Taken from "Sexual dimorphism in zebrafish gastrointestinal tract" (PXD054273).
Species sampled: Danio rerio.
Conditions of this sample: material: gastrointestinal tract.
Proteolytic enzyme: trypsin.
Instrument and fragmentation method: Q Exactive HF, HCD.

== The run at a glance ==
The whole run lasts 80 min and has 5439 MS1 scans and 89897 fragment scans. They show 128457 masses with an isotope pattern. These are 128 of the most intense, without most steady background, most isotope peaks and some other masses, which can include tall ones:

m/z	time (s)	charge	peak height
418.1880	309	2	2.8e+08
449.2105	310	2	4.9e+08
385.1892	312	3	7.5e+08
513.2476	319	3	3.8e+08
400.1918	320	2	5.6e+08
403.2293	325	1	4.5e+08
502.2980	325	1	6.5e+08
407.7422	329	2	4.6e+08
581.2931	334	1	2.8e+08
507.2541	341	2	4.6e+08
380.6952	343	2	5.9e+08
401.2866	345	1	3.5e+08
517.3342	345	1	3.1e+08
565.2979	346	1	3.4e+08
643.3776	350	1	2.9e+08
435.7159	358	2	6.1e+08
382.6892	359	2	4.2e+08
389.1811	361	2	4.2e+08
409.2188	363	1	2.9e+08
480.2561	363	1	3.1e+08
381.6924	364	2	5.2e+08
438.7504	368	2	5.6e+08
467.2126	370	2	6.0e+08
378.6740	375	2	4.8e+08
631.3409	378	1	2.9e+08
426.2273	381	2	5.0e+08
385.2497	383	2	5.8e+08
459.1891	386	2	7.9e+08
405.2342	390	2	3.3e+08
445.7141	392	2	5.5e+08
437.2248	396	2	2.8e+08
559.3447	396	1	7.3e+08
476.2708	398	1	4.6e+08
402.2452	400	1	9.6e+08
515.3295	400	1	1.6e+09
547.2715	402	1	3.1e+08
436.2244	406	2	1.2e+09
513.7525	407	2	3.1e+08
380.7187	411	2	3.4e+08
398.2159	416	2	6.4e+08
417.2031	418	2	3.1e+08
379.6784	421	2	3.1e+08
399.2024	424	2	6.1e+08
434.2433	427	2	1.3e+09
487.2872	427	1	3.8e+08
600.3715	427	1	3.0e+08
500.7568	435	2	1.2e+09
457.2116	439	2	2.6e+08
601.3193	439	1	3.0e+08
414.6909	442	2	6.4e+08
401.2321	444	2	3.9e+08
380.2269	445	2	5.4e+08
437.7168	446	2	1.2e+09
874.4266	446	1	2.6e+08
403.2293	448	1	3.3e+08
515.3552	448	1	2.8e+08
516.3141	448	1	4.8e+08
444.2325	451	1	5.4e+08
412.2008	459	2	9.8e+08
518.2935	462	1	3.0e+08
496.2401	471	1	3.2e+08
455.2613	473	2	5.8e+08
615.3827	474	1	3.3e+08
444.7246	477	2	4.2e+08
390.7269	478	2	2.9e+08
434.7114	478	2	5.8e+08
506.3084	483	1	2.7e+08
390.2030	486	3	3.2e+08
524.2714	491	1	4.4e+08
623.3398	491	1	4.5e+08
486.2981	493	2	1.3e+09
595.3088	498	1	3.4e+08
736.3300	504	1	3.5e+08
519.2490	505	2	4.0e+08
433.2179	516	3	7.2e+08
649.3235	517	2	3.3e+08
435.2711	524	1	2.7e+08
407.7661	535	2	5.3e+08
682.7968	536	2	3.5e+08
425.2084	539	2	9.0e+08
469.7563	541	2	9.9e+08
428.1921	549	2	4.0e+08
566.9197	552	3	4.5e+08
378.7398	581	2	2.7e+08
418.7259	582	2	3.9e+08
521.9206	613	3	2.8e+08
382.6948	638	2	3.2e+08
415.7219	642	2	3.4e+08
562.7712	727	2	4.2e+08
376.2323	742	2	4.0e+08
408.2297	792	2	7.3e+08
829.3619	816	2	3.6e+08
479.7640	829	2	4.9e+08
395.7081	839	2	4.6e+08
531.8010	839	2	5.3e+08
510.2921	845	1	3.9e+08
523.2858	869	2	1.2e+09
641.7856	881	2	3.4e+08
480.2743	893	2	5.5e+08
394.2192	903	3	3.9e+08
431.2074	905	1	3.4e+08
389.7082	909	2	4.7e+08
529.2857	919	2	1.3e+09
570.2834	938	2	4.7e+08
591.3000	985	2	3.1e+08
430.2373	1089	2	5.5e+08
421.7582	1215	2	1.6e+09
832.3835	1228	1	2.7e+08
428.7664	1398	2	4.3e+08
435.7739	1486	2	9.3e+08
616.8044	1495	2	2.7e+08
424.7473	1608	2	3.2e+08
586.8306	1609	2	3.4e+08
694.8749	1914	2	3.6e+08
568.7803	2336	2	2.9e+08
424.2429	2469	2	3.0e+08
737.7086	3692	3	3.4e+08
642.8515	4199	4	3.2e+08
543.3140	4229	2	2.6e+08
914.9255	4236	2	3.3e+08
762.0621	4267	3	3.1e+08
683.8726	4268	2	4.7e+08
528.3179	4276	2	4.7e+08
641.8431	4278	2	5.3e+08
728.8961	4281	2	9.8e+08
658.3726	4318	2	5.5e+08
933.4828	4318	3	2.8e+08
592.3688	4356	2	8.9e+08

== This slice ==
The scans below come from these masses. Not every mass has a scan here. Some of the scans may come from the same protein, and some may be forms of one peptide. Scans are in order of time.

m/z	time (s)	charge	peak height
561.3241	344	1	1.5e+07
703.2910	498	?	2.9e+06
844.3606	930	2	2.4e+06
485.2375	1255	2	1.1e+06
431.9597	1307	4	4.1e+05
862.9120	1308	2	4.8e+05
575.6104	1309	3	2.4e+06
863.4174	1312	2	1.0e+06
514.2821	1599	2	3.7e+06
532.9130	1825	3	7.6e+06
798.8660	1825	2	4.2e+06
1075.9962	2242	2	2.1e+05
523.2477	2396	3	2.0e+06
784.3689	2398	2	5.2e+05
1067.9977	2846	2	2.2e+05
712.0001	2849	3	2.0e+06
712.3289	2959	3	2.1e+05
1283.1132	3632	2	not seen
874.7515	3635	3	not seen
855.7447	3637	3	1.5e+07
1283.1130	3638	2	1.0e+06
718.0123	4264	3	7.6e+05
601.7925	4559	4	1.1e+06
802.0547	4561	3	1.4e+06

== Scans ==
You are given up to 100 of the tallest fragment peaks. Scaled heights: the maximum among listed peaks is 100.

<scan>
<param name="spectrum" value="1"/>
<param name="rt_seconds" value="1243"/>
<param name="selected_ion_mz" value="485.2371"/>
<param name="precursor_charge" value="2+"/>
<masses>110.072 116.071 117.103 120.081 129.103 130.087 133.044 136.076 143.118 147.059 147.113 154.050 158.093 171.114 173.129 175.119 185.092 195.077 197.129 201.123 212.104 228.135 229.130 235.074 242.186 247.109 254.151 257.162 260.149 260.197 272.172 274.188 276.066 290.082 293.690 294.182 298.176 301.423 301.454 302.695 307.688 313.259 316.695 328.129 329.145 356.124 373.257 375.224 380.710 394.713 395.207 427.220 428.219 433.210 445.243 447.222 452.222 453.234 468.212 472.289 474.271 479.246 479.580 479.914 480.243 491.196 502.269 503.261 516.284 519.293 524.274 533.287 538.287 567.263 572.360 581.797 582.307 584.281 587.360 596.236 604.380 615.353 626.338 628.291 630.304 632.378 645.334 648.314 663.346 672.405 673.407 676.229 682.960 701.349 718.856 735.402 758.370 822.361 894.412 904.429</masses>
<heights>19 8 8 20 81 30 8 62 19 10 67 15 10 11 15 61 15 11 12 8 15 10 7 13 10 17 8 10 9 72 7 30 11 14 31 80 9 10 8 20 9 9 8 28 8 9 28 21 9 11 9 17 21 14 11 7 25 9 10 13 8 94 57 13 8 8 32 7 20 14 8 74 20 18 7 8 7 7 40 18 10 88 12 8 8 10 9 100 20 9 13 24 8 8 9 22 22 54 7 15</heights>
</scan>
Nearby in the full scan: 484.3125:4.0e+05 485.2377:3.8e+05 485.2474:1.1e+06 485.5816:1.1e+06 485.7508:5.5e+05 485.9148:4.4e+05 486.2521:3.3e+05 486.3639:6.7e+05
Explained peaks: 147.11 [y1] | 260.20 [y2] | 375.22 [y3] | 538.29 [y4] | 701.35 [y5] | 758.37 [y6] | 428.22 [y7^2] | 212.10 [b2] | 129.10 [y1-H2O] | 130.09 [y1-NH3] | 242.19 [y2-H2O] | 195.08 [b2-NH3] | 136.08 [immonium Y]
Candidate sequences:
1. NPGYYDIK	99%
From: Intelectin-1 isoform X1 (itln1, A0AC58JFF1)

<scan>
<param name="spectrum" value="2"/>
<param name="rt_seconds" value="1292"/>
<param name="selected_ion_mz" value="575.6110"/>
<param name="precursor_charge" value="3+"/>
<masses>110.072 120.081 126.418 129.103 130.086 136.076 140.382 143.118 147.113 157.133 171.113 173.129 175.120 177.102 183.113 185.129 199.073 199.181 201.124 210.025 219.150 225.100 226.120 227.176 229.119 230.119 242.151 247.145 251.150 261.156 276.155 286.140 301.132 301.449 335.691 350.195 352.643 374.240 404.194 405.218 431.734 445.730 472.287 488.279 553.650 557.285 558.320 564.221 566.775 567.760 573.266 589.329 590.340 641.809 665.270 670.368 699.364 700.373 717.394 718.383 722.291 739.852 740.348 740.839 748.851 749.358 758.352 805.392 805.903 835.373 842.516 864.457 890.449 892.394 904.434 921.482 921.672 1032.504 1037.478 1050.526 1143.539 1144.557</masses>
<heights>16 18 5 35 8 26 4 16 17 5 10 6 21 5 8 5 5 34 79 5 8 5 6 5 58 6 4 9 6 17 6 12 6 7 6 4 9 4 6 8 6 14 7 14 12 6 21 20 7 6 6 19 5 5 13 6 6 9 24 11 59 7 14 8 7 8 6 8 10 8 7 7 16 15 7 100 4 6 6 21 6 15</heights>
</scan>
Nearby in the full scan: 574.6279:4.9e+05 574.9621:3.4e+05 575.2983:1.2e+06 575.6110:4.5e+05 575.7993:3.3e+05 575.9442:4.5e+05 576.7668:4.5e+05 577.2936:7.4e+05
Explained peaks: 175.12 [y1] | 404.19 [y3] | 564.22 [y4] | 665.27 [y5] | 722.29 [y6] | 835.37 [y7] | 892.39 [y8] | 670.37 [b5] | 335.69 [b5^2] | 890.45 [b7] | 445.73 [b7^2] | 352.64 [y6-H2O^2] | 405.22 [LQY internal] | 110.07 [immonium H] | 136.08 [immonium Y]
Candidate sequences:
1. KYHLQYGIGTC[Carbamidomethyl]NDR	99%
From: Intelectin-1 isoform X1 (itln1, A0AC58JFF1)

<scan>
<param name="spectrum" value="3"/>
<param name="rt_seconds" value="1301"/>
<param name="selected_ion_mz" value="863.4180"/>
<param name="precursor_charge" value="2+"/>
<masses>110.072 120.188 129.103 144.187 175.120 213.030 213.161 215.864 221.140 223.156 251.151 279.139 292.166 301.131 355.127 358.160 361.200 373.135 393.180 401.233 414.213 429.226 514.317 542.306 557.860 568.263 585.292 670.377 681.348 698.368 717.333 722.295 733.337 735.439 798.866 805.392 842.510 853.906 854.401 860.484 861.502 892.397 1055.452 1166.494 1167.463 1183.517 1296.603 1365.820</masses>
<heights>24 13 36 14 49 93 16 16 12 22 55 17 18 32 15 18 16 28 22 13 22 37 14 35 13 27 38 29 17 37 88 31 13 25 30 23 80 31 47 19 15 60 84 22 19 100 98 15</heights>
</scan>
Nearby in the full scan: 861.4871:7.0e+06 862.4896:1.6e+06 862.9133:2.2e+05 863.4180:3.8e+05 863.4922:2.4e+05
Explained peaks: 175.12 [y1] | 722.30 [y6] | 892.40 [y8] | 1055.45 [y9] | 1183.52 [y10] | 1296.60 [y11] | 717.33 [y12^2] | 798.87 [y13^2] | 292.17 [b2] | 429.23 [b3] | 542.31 [b4] | 670.38 [b5] | 1166.49 [y10-NH3] | 401.23 [a3] | 514.32 [a4] | 853.91 [precursor-H2O^2] | 854.40 [precursor-NH3^2] | 223.16 [HL-CO internal] | 251.15 [HL internal] | 301.13 [YH internal] | 414.21 [YHL internal] | 110.07 [immonium H]
Candidate sequences:
1. KYHLQYGIGTC[Carbamidomethyl]NDR as its M+1 isotope	99%
From: Intelectin-1 isoform X1 (itln1, A0AC58JFF1)

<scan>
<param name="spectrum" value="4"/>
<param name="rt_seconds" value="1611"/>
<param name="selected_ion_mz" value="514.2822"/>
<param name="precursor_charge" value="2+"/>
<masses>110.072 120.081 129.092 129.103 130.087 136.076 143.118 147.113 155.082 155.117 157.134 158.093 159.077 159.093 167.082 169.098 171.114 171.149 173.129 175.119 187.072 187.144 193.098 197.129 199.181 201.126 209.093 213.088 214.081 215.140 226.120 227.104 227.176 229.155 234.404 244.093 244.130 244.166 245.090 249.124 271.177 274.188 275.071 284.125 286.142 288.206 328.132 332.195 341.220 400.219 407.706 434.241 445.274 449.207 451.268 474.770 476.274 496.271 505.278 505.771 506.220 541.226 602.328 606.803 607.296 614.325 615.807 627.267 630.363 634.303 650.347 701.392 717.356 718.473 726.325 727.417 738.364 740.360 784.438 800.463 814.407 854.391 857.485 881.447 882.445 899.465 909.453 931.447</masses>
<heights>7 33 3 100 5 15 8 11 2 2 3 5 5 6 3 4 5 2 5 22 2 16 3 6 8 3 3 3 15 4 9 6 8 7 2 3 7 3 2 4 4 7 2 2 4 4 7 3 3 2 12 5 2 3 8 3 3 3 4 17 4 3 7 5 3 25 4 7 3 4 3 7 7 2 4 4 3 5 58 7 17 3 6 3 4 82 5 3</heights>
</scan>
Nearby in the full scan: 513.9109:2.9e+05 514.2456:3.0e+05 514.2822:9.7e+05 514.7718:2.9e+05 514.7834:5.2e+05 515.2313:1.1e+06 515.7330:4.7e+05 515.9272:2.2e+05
Explained peaks: 175.12 [y1] | 288.21 [y2] | 451.27 [y3] | 727.42 [y5] | 784.44 [y6] | 899.47 [y7] | 244.13 [b2] | 740.36 [b6] | 158.09 [y1-NH3] | 271.18 [y2-NH3] | 434.24 [y3-NH3] | 881.45 [y7-H2O] | 882.45 [y7-NH3] | 226.12 [b2-H2O] | 227.10 [b2-NH3] | 284.13 [b3-NH3] | 505.28 [precursor-H2O^2] | 505.77 [precursor-NH3^2] | 286.14 [DGL internal] | 449.21 [DGLY internal] | 136.08 [immonium Y]
Candidate sequences:
1. KDGLYYLR	99%
From: Intelectin-1 isoform X1 (itln1, A0AC58JFF1)

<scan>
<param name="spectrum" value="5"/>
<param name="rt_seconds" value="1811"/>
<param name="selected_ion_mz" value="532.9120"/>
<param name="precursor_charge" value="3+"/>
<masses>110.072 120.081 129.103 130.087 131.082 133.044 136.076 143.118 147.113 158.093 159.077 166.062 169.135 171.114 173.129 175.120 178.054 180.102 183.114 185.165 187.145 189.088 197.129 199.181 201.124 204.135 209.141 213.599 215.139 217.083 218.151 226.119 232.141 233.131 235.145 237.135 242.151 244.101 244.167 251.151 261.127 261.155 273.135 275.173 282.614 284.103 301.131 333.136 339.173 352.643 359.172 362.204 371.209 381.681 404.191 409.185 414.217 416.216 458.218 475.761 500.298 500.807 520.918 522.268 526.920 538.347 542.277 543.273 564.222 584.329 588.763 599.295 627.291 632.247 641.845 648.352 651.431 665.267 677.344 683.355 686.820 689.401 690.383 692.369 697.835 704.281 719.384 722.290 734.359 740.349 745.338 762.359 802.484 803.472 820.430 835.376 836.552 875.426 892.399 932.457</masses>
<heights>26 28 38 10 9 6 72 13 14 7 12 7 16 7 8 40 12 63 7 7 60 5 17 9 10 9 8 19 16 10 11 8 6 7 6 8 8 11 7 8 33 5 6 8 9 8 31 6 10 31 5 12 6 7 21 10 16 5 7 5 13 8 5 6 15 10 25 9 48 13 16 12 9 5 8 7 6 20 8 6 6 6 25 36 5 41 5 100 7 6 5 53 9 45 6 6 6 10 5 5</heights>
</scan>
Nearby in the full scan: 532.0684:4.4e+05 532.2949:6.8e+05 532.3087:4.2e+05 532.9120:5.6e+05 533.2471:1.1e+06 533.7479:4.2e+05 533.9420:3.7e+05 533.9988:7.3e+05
Against scan 2, this peptide measures about 128.10 Da lighter. The peaks in common include that scan's y1, y3, y4, y5, y6, y7 and y8. Moved by the same mass, divided by the ion's charge: scan 2's b5 to 542.28 (b4 here), b7 to 762.36 (b6 here), b7^2 to 381.68 (b6^2 here).
Explained peaks: 175.12 [y1] | 404.19 [y3] | 564.22 [y4] | 282.61 [y4^2] | 665.27 [y5] | 333.14 [y5^2] | 722.29 [y6] | 835.38 [y7] | 892.40 [y8] | 301.13 [b2] | 414.22 [b3] | 542.28 [b4] | 762.36 [b6] | 381.68 [b6^2] | 932.46 [b8] | 158.09 [y1-NH3] | 704.28 [y6-H2O] | 352.64 [y6-H2O^2] | 409.19 [y7-H2O^2] | 745.34 [b6-NH3] | 458.22 [b8-NH3^2] | 588.76 [b10-NH3^2] | 273.14 [a2] | 131.08 [GT-CO internal] | 143.12 [GI-CO internal] | 159.08 [GT internal] | 171.11 [GI internal] | 242.15 [LQ internal] | 251.15 [HL internal] | 110.07 [immonium H] | 133.04 [immonium C(cam)] | 136.08 [immonium Y]
Candidate sequences:
1. YHLQYGIGTC[Carbamidomethyl]NDR	99%
From: Intelectin-1 isoform X1 (itln1, A0AC58JFF1)

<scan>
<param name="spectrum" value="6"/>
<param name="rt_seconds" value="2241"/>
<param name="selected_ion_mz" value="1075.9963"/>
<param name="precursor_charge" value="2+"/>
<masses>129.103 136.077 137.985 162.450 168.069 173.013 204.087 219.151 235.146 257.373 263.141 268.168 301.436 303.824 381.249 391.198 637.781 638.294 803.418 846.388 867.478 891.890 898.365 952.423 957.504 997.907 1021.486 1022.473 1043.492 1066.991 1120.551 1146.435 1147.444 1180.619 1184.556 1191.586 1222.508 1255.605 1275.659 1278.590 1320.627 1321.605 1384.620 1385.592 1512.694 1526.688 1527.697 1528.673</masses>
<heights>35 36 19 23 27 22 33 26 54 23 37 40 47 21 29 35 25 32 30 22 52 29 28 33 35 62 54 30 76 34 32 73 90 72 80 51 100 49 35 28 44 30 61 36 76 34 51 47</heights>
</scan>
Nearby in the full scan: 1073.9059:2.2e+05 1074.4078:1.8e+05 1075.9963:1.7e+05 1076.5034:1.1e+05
Explained peaks: 803.42 [y7] | 1021.49 [y9] | 1184.56 [y10] | 1255.61 [y11] | 1384.62 [y12] | 1512.69 [y13] | 952.42 [y16^2] | 638.29 [b5] | 129.10 [y1-H2O] | 1120.55 [y10-CH4SO] | 1191.59 [y11-CH4SO] | 1320.63 [y12-CH4SO] | 219.15 [a2] | 1043.49 [precursor-CH4SO^2] | 1066.99 [precursor-NH3^2] | 136.08 [immonium Y]
Candidate sequences:
1. VFNNYQEAYAM[Oxidation]C[Carbamidomethyl]SGVRPK as its M+1 isotope	90%
From: Intelectin-1 isoform X1 (itln1, A0AC58JFF1)

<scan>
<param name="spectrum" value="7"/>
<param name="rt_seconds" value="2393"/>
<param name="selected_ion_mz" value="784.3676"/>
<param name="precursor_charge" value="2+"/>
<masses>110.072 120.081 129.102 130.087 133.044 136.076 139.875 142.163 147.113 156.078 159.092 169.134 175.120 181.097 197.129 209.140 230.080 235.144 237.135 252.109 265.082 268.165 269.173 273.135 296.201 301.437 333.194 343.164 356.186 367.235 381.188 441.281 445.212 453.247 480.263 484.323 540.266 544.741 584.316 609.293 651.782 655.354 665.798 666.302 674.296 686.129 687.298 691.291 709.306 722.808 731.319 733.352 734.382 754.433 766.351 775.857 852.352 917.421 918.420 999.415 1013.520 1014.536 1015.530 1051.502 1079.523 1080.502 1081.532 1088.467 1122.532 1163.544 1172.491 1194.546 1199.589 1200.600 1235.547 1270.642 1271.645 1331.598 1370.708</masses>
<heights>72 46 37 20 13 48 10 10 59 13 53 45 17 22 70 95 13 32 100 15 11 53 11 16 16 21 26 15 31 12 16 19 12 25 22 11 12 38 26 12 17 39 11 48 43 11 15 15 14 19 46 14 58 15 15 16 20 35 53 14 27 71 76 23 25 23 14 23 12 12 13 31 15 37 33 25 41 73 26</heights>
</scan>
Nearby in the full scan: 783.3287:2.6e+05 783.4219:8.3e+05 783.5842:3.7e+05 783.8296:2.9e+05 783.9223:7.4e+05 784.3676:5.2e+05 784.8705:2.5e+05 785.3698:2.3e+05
Explained peaks: 147.11 [y1] | 333.19 [y2] | 480.26 [y3] | 609.29 [y4] | 1080.50 [y8] | 1194.55 [y9] | 1331.60 [y10] | 666.30 [y10^2] | 237.14 [b2] | 1088.47 [b9] | 544.74 [b9^2] | 1235.55 [b10] | 129.10 [y1-H2O] | 130.09 [y1-NH3] | 356.19 [b3-H2O] | 209.14 [a2] | 775.86 [precursor-NH3^2] | 110.07 [immonium H] | 120.08 [immonium F] | 159.09 [immonium W]
Candidate sequences:
1. HVHNDNELEFWK	99%
From: Intelectin-1 isoform X1 (itln1, A0AC58JFF1)

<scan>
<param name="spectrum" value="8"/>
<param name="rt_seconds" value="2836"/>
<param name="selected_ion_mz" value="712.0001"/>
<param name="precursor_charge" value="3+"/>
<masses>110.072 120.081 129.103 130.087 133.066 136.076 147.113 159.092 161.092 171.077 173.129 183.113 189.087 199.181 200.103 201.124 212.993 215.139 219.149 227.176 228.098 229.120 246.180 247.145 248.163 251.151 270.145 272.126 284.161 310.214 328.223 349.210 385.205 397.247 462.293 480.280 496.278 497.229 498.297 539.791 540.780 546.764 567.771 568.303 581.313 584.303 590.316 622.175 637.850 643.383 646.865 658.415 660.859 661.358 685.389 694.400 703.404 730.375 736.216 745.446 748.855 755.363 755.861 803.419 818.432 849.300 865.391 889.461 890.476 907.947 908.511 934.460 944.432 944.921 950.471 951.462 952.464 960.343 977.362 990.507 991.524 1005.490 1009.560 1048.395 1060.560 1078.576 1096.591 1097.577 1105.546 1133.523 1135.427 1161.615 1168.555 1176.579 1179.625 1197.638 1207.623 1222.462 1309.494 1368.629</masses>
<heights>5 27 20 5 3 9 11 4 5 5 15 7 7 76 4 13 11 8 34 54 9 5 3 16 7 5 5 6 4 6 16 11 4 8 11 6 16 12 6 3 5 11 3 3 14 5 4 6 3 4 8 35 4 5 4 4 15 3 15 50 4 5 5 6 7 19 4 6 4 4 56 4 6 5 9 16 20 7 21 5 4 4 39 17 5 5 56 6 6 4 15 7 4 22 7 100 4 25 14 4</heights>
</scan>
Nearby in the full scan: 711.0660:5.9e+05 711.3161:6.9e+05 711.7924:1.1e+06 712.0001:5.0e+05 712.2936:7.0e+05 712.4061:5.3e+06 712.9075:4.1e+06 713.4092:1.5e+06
Explained peaks: 147.11 [y1] | 643.38 [y6] | 803.42 [y7] | 934.46 [y8] | 1005.49 [y9] | 1168.56 [y10] | 1368.63 [y12] | 748.86 [y13^2] | 944.43 [y16^2] | 247.15 [b2] | 129.10 [y1-H2O] | 130.09 [y1-NH3] | 219.15 [a2] | 120.08 [immonium F] | 136.08 [immonium Y]
Candidate sequences:
1. VFNNYQEAYAMC[Carbamidomethyl]SGVRPK	90%
From: Intelectin-1 isoform X1 (itln1, A0AC58JFF1)
Likely also present: LLTSTYSPVLTTK/2 at m/z 712.41, with 227.18 [b2] | 328.22 [b3] | 349.21 [y3] | 462.29 [y4] | 658.42 [y6] | 745.45 [y7] | 908.51 [y8] | 1009.56 [y9] | 1096.59 [y10] | 1197.64 [y11]

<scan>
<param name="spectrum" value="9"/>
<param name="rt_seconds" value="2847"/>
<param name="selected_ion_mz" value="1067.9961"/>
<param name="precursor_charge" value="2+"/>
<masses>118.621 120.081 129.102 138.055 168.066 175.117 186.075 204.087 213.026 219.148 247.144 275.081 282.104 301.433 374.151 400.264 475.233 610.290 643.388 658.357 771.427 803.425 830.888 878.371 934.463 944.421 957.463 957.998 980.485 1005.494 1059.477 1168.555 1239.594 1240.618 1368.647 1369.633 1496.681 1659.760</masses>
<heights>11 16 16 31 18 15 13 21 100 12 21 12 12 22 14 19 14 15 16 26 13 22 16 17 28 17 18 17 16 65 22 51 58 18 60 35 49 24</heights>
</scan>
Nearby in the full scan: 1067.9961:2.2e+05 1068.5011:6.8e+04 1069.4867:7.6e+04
Explained peaks: 400.26 [y3] | 643.39 [y6] | 803.43 [y7] | 934.46 [y8] | 1005.49 [y9] | 1168.56 [y10] | 1239.59 [y11] | 1368.65 [y12] | 1496.68 [y13] | 1659.76 [y14] | 944.42 [y16^2] | 247.14 [b2] | 475.23 [b4] | 129.10 [y1-H2O] | 878.37 [b7-NH3] | 219.15 [a2] | 120.08 [immonium F]
Candidate sequences:
1. VFNNYQEAYAMC[Carbamidomethyl]SGVRPK as its M+1 isotope	99%
From: Intelectin-1 isoform X1 (itln1, A0AC58JFF1)

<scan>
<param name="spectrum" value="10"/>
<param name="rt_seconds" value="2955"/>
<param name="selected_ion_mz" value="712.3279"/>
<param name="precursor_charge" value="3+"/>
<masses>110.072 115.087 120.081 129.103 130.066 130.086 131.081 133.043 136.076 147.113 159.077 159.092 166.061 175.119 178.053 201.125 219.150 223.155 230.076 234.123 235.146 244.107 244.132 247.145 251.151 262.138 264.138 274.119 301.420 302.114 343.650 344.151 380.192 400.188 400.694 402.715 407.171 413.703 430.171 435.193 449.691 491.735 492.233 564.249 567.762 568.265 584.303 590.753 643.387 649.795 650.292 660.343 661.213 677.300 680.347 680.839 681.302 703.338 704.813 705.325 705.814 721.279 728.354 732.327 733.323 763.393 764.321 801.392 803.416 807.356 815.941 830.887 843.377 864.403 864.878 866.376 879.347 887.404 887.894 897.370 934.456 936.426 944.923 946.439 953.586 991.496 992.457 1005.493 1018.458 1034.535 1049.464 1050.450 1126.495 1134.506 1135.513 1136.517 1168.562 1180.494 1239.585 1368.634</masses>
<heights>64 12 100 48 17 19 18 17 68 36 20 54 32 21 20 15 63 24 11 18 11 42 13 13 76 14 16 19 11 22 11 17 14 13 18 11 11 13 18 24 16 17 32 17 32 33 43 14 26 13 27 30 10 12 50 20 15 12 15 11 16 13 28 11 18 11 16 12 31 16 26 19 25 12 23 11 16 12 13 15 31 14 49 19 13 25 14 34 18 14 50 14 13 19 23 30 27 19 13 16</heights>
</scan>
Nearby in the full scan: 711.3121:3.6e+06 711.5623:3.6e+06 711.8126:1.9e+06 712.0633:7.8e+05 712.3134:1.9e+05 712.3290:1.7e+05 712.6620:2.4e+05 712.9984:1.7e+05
Explained peaks: 147.11 [y1] | 643.39 [y6] | 803.42 [y7] | 934.46 [y8] | 1005.49 [y9] | 1168.56 [y10] | 1239.59 [y11] | 1368.63 [y12] | 887.40 [y15^2] | 944.92 [y16^2] | 1018.46 [y17^2] | 247.15 [b2] | 129.10 [y1-H2O] | 130.09 [y1-NH3] | 879.35 [b7-NH3] | 219.15 [a2] | 120.08 [immonium F] | 133.04 [immonium C(cam)] | 136.08 [immonium Y]
Candidate sequences:
1. VFN[Deamidated]NYQEAYAMC[Carbamidomethyl]SGVRPK	45%
2. VFNN[Deamidated]YQEAYAMC[Carbamidomethyl]SGVRPK	40%
3. VFNNYQ[Deamidated]EAYAMC[Carbamidomethyl]SGVRPK	15%
From: Intelectin-1 isoform X1 (itln1, A0AC58JFF1)

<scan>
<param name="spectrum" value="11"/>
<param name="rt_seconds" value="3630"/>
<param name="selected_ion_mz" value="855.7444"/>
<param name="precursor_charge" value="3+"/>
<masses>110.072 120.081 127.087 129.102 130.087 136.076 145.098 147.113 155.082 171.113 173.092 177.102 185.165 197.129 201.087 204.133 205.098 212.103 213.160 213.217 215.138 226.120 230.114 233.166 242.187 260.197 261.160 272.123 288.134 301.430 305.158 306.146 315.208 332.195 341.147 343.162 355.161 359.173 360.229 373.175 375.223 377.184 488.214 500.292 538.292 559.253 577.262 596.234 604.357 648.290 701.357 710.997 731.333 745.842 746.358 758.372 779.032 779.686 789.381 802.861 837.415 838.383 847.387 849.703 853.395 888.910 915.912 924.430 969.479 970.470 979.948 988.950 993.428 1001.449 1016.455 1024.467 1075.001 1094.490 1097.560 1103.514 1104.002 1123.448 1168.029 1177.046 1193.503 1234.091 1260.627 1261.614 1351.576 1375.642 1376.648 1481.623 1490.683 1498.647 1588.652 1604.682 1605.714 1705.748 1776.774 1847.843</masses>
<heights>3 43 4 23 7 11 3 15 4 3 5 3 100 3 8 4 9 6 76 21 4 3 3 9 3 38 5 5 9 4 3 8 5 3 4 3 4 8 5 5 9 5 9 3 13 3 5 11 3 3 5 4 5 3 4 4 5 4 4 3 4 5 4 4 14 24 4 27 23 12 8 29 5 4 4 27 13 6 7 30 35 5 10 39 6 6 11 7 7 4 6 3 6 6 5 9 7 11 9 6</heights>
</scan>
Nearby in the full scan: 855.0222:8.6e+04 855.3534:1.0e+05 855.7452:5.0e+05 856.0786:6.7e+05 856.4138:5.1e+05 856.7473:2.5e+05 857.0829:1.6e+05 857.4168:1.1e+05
Relative to scan 1, this peptide measures about 1595.75 Da heavier. The peaks in common include that scan's y1, y2, y3, y4, y5 and y6.
Explained peaks: 147.11 [y1] | 260.20 [y2] | 375.22 [y3] | 538.29 [y4] | 701.36 [y5] | 758.37 [y6] | 969.48 [y8] | 1097.56 [y9] | 1260.63 [y10] | 1375.64 [y11] | 1490.68 [y12] | 745.84 [y12^2] | 802.86 [y13^2] | 1705.75 [y14] | 853.40 [y14^2] | 888.91 [y15^2] | 1847.84 [y16] | 924.43 [y16^2] | 988.95 [y17^2] | 1024.47 [y18^2] | 1075.00 [y19^2] | 1103.51 [y20^2] | 1177.05 [y21^2] | 213.16 [b2] | 360.23 [b3] | 129.10 [y1-H2O] | 130.09 [y1-NH3] | 242.19 [y2-H2O] | 837.42 [y7-H2O] | 838.38 [y7-NH3] | 915.91 [y16-NH3^2] | 979.95 [y17-H2O^2] | 1094.49 [y20-H2O^2] | 1168.03 [y21-H2O^2] | 500.29 [b5-H2O] | 847.39 [b16-NH3^2] | 185.17 [a2] | 127.09 [PG-CO internal] | 145.10 [TA-CO internal] | 155.08 [PG internal] | 173.09 [TA internal] | 177.10 [FG-CO internal] | 201.09 [AE internal] | 205.10 [FG internal] | 212.10 [NP internal] | 230.11 [GTA internal] | 233.17 [LF-CO internal] | 261.16 [LF internal] | 272.12 [AEA internal] | 288.13 [FGT-H2O internal] | 306.15 [FGT internal] | 343.16 [AEAA internal] | 373.18 [TAEA internal] | 377.18 [FGTA internal] | 596.23 [PGYYD internal] | 120.08 [immonium F] | 136.08 [immonium Y] | 1376.65 [y11 iso1]
Candidate sequences:
1. VLFGTAEAATNDDYKNPGYYDIK	99%
From: Intelectin-1 isoform X1 (itln1, A0AC58JFF1)

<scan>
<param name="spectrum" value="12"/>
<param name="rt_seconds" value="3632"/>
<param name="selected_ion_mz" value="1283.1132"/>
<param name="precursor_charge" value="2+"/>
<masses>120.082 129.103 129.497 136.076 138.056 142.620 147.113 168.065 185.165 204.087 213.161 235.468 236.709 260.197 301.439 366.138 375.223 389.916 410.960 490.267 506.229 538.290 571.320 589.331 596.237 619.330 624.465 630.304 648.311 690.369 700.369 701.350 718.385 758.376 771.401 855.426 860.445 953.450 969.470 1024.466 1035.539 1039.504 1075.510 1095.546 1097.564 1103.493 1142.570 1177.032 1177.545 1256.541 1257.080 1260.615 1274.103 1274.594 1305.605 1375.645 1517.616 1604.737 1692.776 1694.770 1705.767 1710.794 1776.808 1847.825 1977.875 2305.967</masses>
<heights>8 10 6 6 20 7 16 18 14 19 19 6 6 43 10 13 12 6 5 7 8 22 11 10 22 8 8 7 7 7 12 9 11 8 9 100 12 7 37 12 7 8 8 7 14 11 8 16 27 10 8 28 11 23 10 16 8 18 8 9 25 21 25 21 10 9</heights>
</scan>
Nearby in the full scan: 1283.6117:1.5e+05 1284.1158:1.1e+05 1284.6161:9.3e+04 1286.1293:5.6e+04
The same neutral mass as scan 11, at another charge and at about the same time. Recurring here: scan 11's y9, y10, y11, y14, y16, y18^2, y20^2 and y21^2.
Explained peaks: 147.11 [y1] | 260.20 [y2] | 375.22 [y3] | 538.29 [y4] | 701.35 [y5] | 758.38 [y6] | 855.43 [y7] | 969.47 [y8] | 1097.56 [y9] | 1260.62 [y10] | 1375.65 [y11] | 1604.74 [y13] | 1705.77 [y14] | 1776.81 [y15] | 1847.83 [y16] | 1024.47 [y18^2] | 1103.49 [y20^2] | 1177.03 [y21^2] | 213.16 [b2] | 589.33 [b6] | 718.39 [b7] | 860.45 [b9] | 1305.61 [b13] | 1710.79 [b16] | 129.10 [y1-H2O] | 571.32 [b6-H2O] | 700.37 [b7-H2O] | 771.40 [b8-H2O] | 1692.78 [b16-H2O] | 185.17 [a2] | 1274.10 [precursor-H2O^2] | 1274.59 [precursor-NH3^2] | 596.24 [PGYYD internal] | 120.08 [immonium F] | 136.08 [immonium Y]
Candidate sequences:
1. VLFGTAEAATNDDYKNPGYYDIK	99%
From: Intelectin-1 isoform X1 (itln1, A0AC58JFF1)

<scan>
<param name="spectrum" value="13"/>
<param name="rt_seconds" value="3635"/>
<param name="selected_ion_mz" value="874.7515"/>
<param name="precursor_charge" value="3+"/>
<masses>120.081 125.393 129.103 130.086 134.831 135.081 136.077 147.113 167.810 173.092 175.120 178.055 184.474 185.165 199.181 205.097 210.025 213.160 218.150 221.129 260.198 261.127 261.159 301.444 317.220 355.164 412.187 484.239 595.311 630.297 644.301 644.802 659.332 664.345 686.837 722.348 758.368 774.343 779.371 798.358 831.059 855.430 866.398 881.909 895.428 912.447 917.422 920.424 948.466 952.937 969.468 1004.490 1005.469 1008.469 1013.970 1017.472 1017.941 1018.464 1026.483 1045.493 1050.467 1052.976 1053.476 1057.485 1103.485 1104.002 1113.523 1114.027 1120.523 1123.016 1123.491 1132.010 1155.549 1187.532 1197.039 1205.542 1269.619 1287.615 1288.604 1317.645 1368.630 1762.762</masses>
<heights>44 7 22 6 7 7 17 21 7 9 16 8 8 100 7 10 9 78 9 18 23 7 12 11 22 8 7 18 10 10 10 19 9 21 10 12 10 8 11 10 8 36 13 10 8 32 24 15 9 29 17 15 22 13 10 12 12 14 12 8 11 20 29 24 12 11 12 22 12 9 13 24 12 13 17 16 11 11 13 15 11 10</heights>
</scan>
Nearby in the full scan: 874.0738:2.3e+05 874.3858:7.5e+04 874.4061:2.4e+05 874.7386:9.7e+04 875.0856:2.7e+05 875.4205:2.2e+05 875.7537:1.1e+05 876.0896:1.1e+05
Relative to scan 12, this peptide measures about 57.02 Da heavier. Recurring here: scan 12's b2, y1 and y2. Shifted by that mass: that scan's y4 to 595.31, y5 to 758.37, y7 to 912.45, y8 to 1026.48, y10 to 1317.65.
Explained peaks: 147.11 [y1] | 260.20 [y2] | 595.31 [y4] | 758.37 [y5] | 912.45 [y7] | 1026.48 [y8] | 1317.65 [y10] | 659.33 [y10^2] | 774.34 [y12^2] | 1762.76 [y14] | 881.91 [y14^2] | 917.42 [y15^2] | 952.94 [y16^2] | 1017.47 [y17^2] | 1052.98 [y18^2] | 1103.49 [y19^2] | 1132.01 [y20^2] | 1205.54 [y21^2] | 213.16 [b2] | 129.10 [y1-H2O] | 130.09 [y1-NH3] | 798.36 [y6-NH3] | 895.43 [y7-NH3] | 1008.47 [y8-H2O] | 1123.02 [y20-H2O^2] | 1123.49 [y20-NH3^2] | 1197.04 [y21-NH3^2] | 1005.47 [b19-H2O^2] | 185.17 [a2] | 173.09 [TA internal] | 205.10 [FG internal] | 261.16 [LF internal] | 120.08 [immonium F] | 136.08 [immonium Y] | 1053.48 [y18^2 iso1]
Candidate sequences:
1. VLFGTAEAATNDDYKNPGYYD[Carbamidomethyl]IK	60%
2. VLFGTAEAATNDDYK[Carbamidomethyl]NPGYYDIK	10%
From: Intelectin-1 isoform X1 (itln1, A0AC58JFF1), if the peptide is right

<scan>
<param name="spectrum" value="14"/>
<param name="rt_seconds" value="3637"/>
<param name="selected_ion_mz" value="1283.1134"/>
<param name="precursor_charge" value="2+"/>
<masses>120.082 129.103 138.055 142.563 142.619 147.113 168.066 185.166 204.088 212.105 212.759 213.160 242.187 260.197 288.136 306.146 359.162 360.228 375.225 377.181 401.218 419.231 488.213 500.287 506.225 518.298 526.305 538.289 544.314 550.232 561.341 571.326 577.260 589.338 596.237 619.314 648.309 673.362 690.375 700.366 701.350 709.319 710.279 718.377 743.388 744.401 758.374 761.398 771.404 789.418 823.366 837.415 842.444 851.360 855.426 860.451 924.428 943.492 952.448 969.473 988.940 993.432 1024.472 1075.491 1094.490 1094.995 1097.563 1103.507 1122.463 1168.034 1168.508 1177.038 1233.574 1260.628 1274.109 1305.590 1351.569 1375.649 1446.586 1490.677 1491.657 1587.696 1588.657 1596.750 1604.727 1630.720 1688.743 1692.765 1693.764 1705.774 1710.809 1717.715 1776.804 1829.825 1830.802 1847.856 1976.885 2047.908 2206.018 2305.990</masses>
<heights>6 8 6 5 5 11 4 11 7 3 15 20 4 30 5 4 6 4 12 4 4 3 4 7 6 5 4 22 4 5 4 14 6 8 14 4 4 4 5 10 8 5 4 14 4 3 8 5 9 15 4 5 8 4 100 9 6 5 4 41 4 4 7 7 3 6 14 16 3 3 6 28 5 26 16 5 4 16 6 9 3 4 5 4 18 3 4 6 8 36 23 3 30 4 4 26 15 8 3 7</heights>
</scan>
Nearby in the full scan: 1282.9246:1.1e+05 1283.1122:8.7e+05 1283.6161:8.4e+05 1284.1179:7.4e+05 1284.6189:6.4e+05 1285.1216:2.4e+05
The same precursor as scan 12 and at about the same time. The peaks in common include that scan's y11, y13, y14, y15, y16, y18^2, y20^2 and y21^2.
Explained peaks: 147.11 [y1] | 260.20 [y2] | 375.23 [y3] | 538.29 [y4] | 701.35 [y5] | 758.37 [y6] | 855.43 [y7] | 969.47 [y8] | 1097.56 [y9] | 1260.63 [y10] | 1375.65 [y11] | 1490.68 [y12] | 1604.73 [y13] | 1705.77 [y14] | 1776.80 [y15] | 1847.86 [y16] | 924.43 [y16^2] | 1976.89 [y17] | 988.94 [y17^2] | 2047.91 [y18] | 1024.47 [y18^2] | 2206.02 [y20] | 1103.51 [y20^2] | 1177.04 [y21^2] | 1233.57 [y22^2] | 213.16 [b2] | 360.23 [b3] | 518.30 [b5] | 589.34 [b6] | 718.38 [b7] | 789.42 [b8] | 860.45 [b9] | 1305.59 [b13] | 1596.75 [b15] | 1710.81 [b16] | 129.10 [y1-H2O] | 242.19 [y2-H2O] | 837.42 [y7-H2O] | 952.45 [y8-NH3] | 1587.70 [y13-NH3] | 1688.74 [y14-NH3] | 1829.83 [y16-H2O] | 1830.80 [y16-NH3] | 1094.49 [y20-H2O^2] | 1095.00 [y20-NH3^2] | 1168.03 [y21-H2O^2] | 1168.51 [y21-NH3^2] | 500.29 [b5-H2O] | 571.33 [b6-H2O] | 700.37 [b7-H2O] | 771.40 [b8-H2O] | 842.44 [b9-H2O] | 943.49 [b10-H2O] | 1692.77 [b16-H2O] | 1693.76 [b16-NH3] | 185.17 [a2] | 561.34 [a6] | 1274.11 [precursor-H2O^2] | 212.11 [NP internal] | 288.14 [FGT-H2O internal] | 306.15 [FGT internal] | 377.18 [FGTA internal] | 419.23 [LFGT internal] | 596.24 [PGYYD internal] | 709.32 [PGYYDI internal] | 120.08 [immonium F]
Candidate sequences:
1. VLFGTAEAATNDDYKNPGYYDIK	99%
From: Intelectin-1 isoform X1 (itln1, A0AC58JFF1)

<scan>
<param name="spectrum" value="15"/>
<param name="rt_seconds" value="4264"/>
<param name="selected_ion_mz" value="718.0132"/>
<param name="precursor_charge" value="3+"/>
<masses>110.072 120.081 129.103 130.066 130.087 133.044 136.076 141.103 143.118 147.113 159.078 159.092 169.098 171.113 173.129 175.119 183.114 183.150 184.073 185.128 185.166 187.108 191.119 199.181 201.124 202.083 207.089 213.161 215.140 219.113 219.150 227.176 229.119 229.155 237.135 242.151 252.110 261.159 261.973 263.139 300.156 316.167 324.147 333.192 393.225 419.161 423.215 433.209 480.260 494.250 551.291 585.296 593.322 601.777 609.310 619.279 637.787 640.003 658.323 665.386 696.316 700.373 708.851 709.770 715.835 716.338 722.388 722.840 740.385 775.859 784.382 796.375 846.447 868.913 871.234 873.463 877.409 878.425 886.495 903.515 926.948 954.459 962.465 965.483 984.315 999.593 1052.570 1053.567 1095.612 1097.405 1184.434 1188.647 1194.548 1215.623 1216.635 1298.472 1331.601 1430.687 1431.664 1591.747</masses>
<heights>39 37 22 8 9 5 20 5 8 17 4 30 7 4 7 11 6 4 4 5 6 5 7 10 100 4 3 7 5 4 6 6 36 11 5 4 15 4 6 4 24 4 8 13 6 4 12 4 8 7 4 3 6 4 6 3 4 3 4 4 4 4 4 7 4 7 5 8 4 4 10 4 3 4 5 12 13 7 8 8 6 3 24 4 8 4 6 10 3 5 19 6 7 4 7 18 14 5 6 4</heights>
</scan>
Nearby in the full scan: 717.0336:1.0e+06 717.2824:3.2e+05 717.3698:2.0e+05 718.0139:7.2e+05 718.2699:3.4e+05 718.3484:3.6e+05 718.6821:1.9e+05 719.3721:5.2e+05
Compared with scan 7, the neutral mass is about 584.30 Da heavier. Shared peaks include that scan's y1, y2, y3, y9 and y10.
Explained peaks: 147.11 [y1] | 333.19 [y2] | 480.26 [y3] | 609.31 [y4] | 722.39 [y5] | 965.48 [y7] | 1194.55 [y9] | 1331.60 [y10] | 1430.69 [y11] | 784.38 [y12^2] | 877.41 [y13^2] | 926.95 [y14^2] | 962.47 [y15^2] | 229.12 [b2] | 300.16 [b3] | 585.30 [b5] | 715.84 [b12^2] | 129.10 [y1-H2O] | 130.09 [y1-NH3] | 316.17 [y2-NH3] | 775.86 [y12-NH3^2] | 201.12 [a2] | 143.12 [AV-CO internal] | 171.11 [AV internal] | 185.13 [IA internal] | 237.14 [HV internal] | 252.11 [HN internal] | 324.15 [WH internal] | 423.22 [VWH internal] | 494.25 [AVWH internal] | 110.07 [immonium H] | 120.08 [immonium F] | 159.09 [immonium W] | 716.34 [b12^2 iso1]
Candidate sequences:
1. DIAVWHVHNDNELEFWK	99%
From: Intelectin-1 isoform X1 (itln1, A0AC58JFF1)

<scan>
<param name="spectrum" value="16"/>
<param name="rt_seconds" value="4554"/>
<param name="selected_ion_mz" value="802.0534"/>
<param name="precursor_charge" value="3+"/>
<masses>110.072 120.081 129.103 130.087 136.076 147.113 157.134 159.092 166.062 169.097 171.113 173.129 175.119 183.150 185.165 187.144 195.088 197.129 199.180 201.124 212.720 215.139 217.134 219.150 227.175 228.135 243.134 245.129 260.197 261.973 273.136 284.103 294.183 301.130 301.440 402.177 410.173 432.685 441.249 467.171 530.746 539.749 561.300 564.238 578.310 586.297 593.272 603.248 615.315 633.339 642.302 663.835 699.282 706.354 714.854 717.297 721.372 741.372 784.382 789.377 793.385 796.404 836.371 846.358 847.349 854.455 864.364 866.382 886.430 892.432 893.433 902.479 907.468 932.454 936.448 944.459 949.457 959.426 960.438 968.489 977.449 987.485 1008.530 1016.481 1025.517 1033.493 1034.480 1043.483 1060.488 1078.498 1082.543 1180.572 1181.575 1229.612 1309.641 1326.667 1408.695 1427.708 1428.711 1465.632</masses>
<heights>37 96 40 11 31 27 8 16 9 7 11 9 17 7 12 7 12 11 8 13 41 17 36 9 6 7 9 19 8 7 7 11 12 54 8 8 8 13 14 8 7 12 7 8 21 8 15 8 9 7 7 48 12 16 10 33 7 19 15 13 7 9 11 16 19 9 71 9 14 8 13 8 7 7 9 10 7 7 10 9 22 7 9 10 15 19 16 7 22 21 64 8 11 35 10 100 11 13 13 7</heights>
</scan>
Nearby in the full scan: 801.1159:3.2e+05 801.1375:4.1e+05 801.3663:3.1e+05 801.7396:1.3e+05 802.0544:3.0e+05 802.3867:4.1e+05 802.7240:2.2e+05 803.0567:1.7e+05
Explained peaks: 147.11 [y1] | 294.18 [y2] | 441.25 [y3] | 578.31 [y4] | 741.37 [y5] | 854.46 [y6] | 1025.52 [y8] | 1082.54 [y9] | 1229.61 [y10] | 615.32 [y10^2] | 1326.67 [y11] | 663.84 [y11^2] | 1427.71 [y12] | 301.13 [b2] | 402.18 [b3] | 603.25 [b5] | 717.30 [b6] | 864.36 [b7] | 432.69 [b7^2] | 977.45 [b8] | 1078.50 [b9] | 539.75 [b9^2] | 129.10 [y1-H2O] | 130.09 [y1-NH3] | 1309.64 [y11-NH3] | 699.28 [b6-H2O] | 846.36 [b7-H2O] | 1060.49 [b9-H2O] | 530.75 [b9-H2O^2] | 273.14 [a2] | 836.37 [a7] | 949.46 [a8] | 187.14 [LT-CO internal] | 197.13 [LT-H2O internal] | 215.14 [LT internal] | 217.13 [PF-CO internal] | 228.14 [NL internal] | 245.13 [PF internal] | 586.30 [PFGGNL internal] | 110.07 [immonium H] | 120.08 [immonium F] | 136.08 [immonium Y] | 1428.71 [y12 iso1]
Candidate sequences:
1. YHTNSNFLTPFGGNLYHFFK	99%
From: Intelectin-1 isoform X1 (itln1, A0AC58JFF1)

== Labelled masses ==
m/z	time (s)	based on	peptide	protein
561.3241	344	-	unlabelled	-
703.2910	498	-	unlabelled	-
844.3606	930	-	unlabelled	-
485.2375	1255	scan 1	NPGYYDIK	itln1
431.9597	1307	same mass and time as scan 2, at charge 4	KYHLQYGIGTC[Carbamidomethyl]NDR	itln1
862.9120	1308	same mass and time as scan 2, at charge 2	KYHLQYGIGTC[Carbamidomethyl]NDR	itln1
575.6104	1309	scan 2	KYHLQYGIGTC[Carbamidomethyl]NDR	itln1
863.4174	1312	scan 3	KYHLQYGIGTC[Carbamidomethyl]NDR as its M+1 isotope	itln1
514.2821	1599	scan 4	KDGLYYLR	itln1
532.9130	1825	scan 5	YHLQYGIGTC[Carbamidomethyl]NDR	itln1
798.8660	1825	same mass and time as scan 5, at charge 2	YHLQYGIGTC[Carbamidomethyl]NDR	itln1
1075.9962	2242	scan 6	VFNNYQEAYAM[Oxidation]C[Carbamidomethyl]SGVRPK as its M+1 isotope	itln1
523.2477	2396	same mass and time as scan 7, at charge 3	HVHNDNELEFWK	itln1
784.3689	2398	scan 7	HVHNDNELEFWK	itln1
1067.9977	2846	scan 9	VFNNYQEAYAMC[Carbamidomethyl]SGVRPK as its M+1 isotope	itln1
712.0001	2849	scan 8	VFNNYQEAYAMC[Carbamidomethyl]SGVRPK	itln1
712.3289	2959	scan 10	VFN[Deamidated]NYQEAYAMC[Carbamidomethyl]SGVRPK (site uncertain)	itln1
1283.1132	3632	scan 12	VLFGTAEAATNDDYKNPGYYDIK	itln1
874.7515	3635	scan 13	VLFGTAEAATNDDYKNPGYYD[Carbamidomethyl]IK (uncertain)	itln1, if the peptide is right
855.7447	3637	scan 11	VLFGTAEAATNDDYKNPGYYDIK	itln1
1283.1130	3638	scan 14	VLFGTAEAATNDDYKNPGYYDIK	itln1
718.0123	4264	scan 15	DIAVWHVHNDNELEFWK	itln1
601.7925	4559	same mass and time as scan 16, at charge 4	YHTNSNFLTPFGGNLYHFFK	itln1
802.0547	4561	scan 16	YHTNSNFLTPFGGNLYHFFK	itln1

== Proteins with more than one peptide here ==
- Scans 1, 2, 3, 4, 5, 6, 7, 8, 9, 10, 11, 12, 14, 15 and 16: 9 peptides of Intelectin-1 isoform X1 (itln1, A0AC58JFF1). These scans cover residues 55-62, 124-146, 149-165, 172-205 and 242-259 of its 311 residues. Scan 13 may belong here too.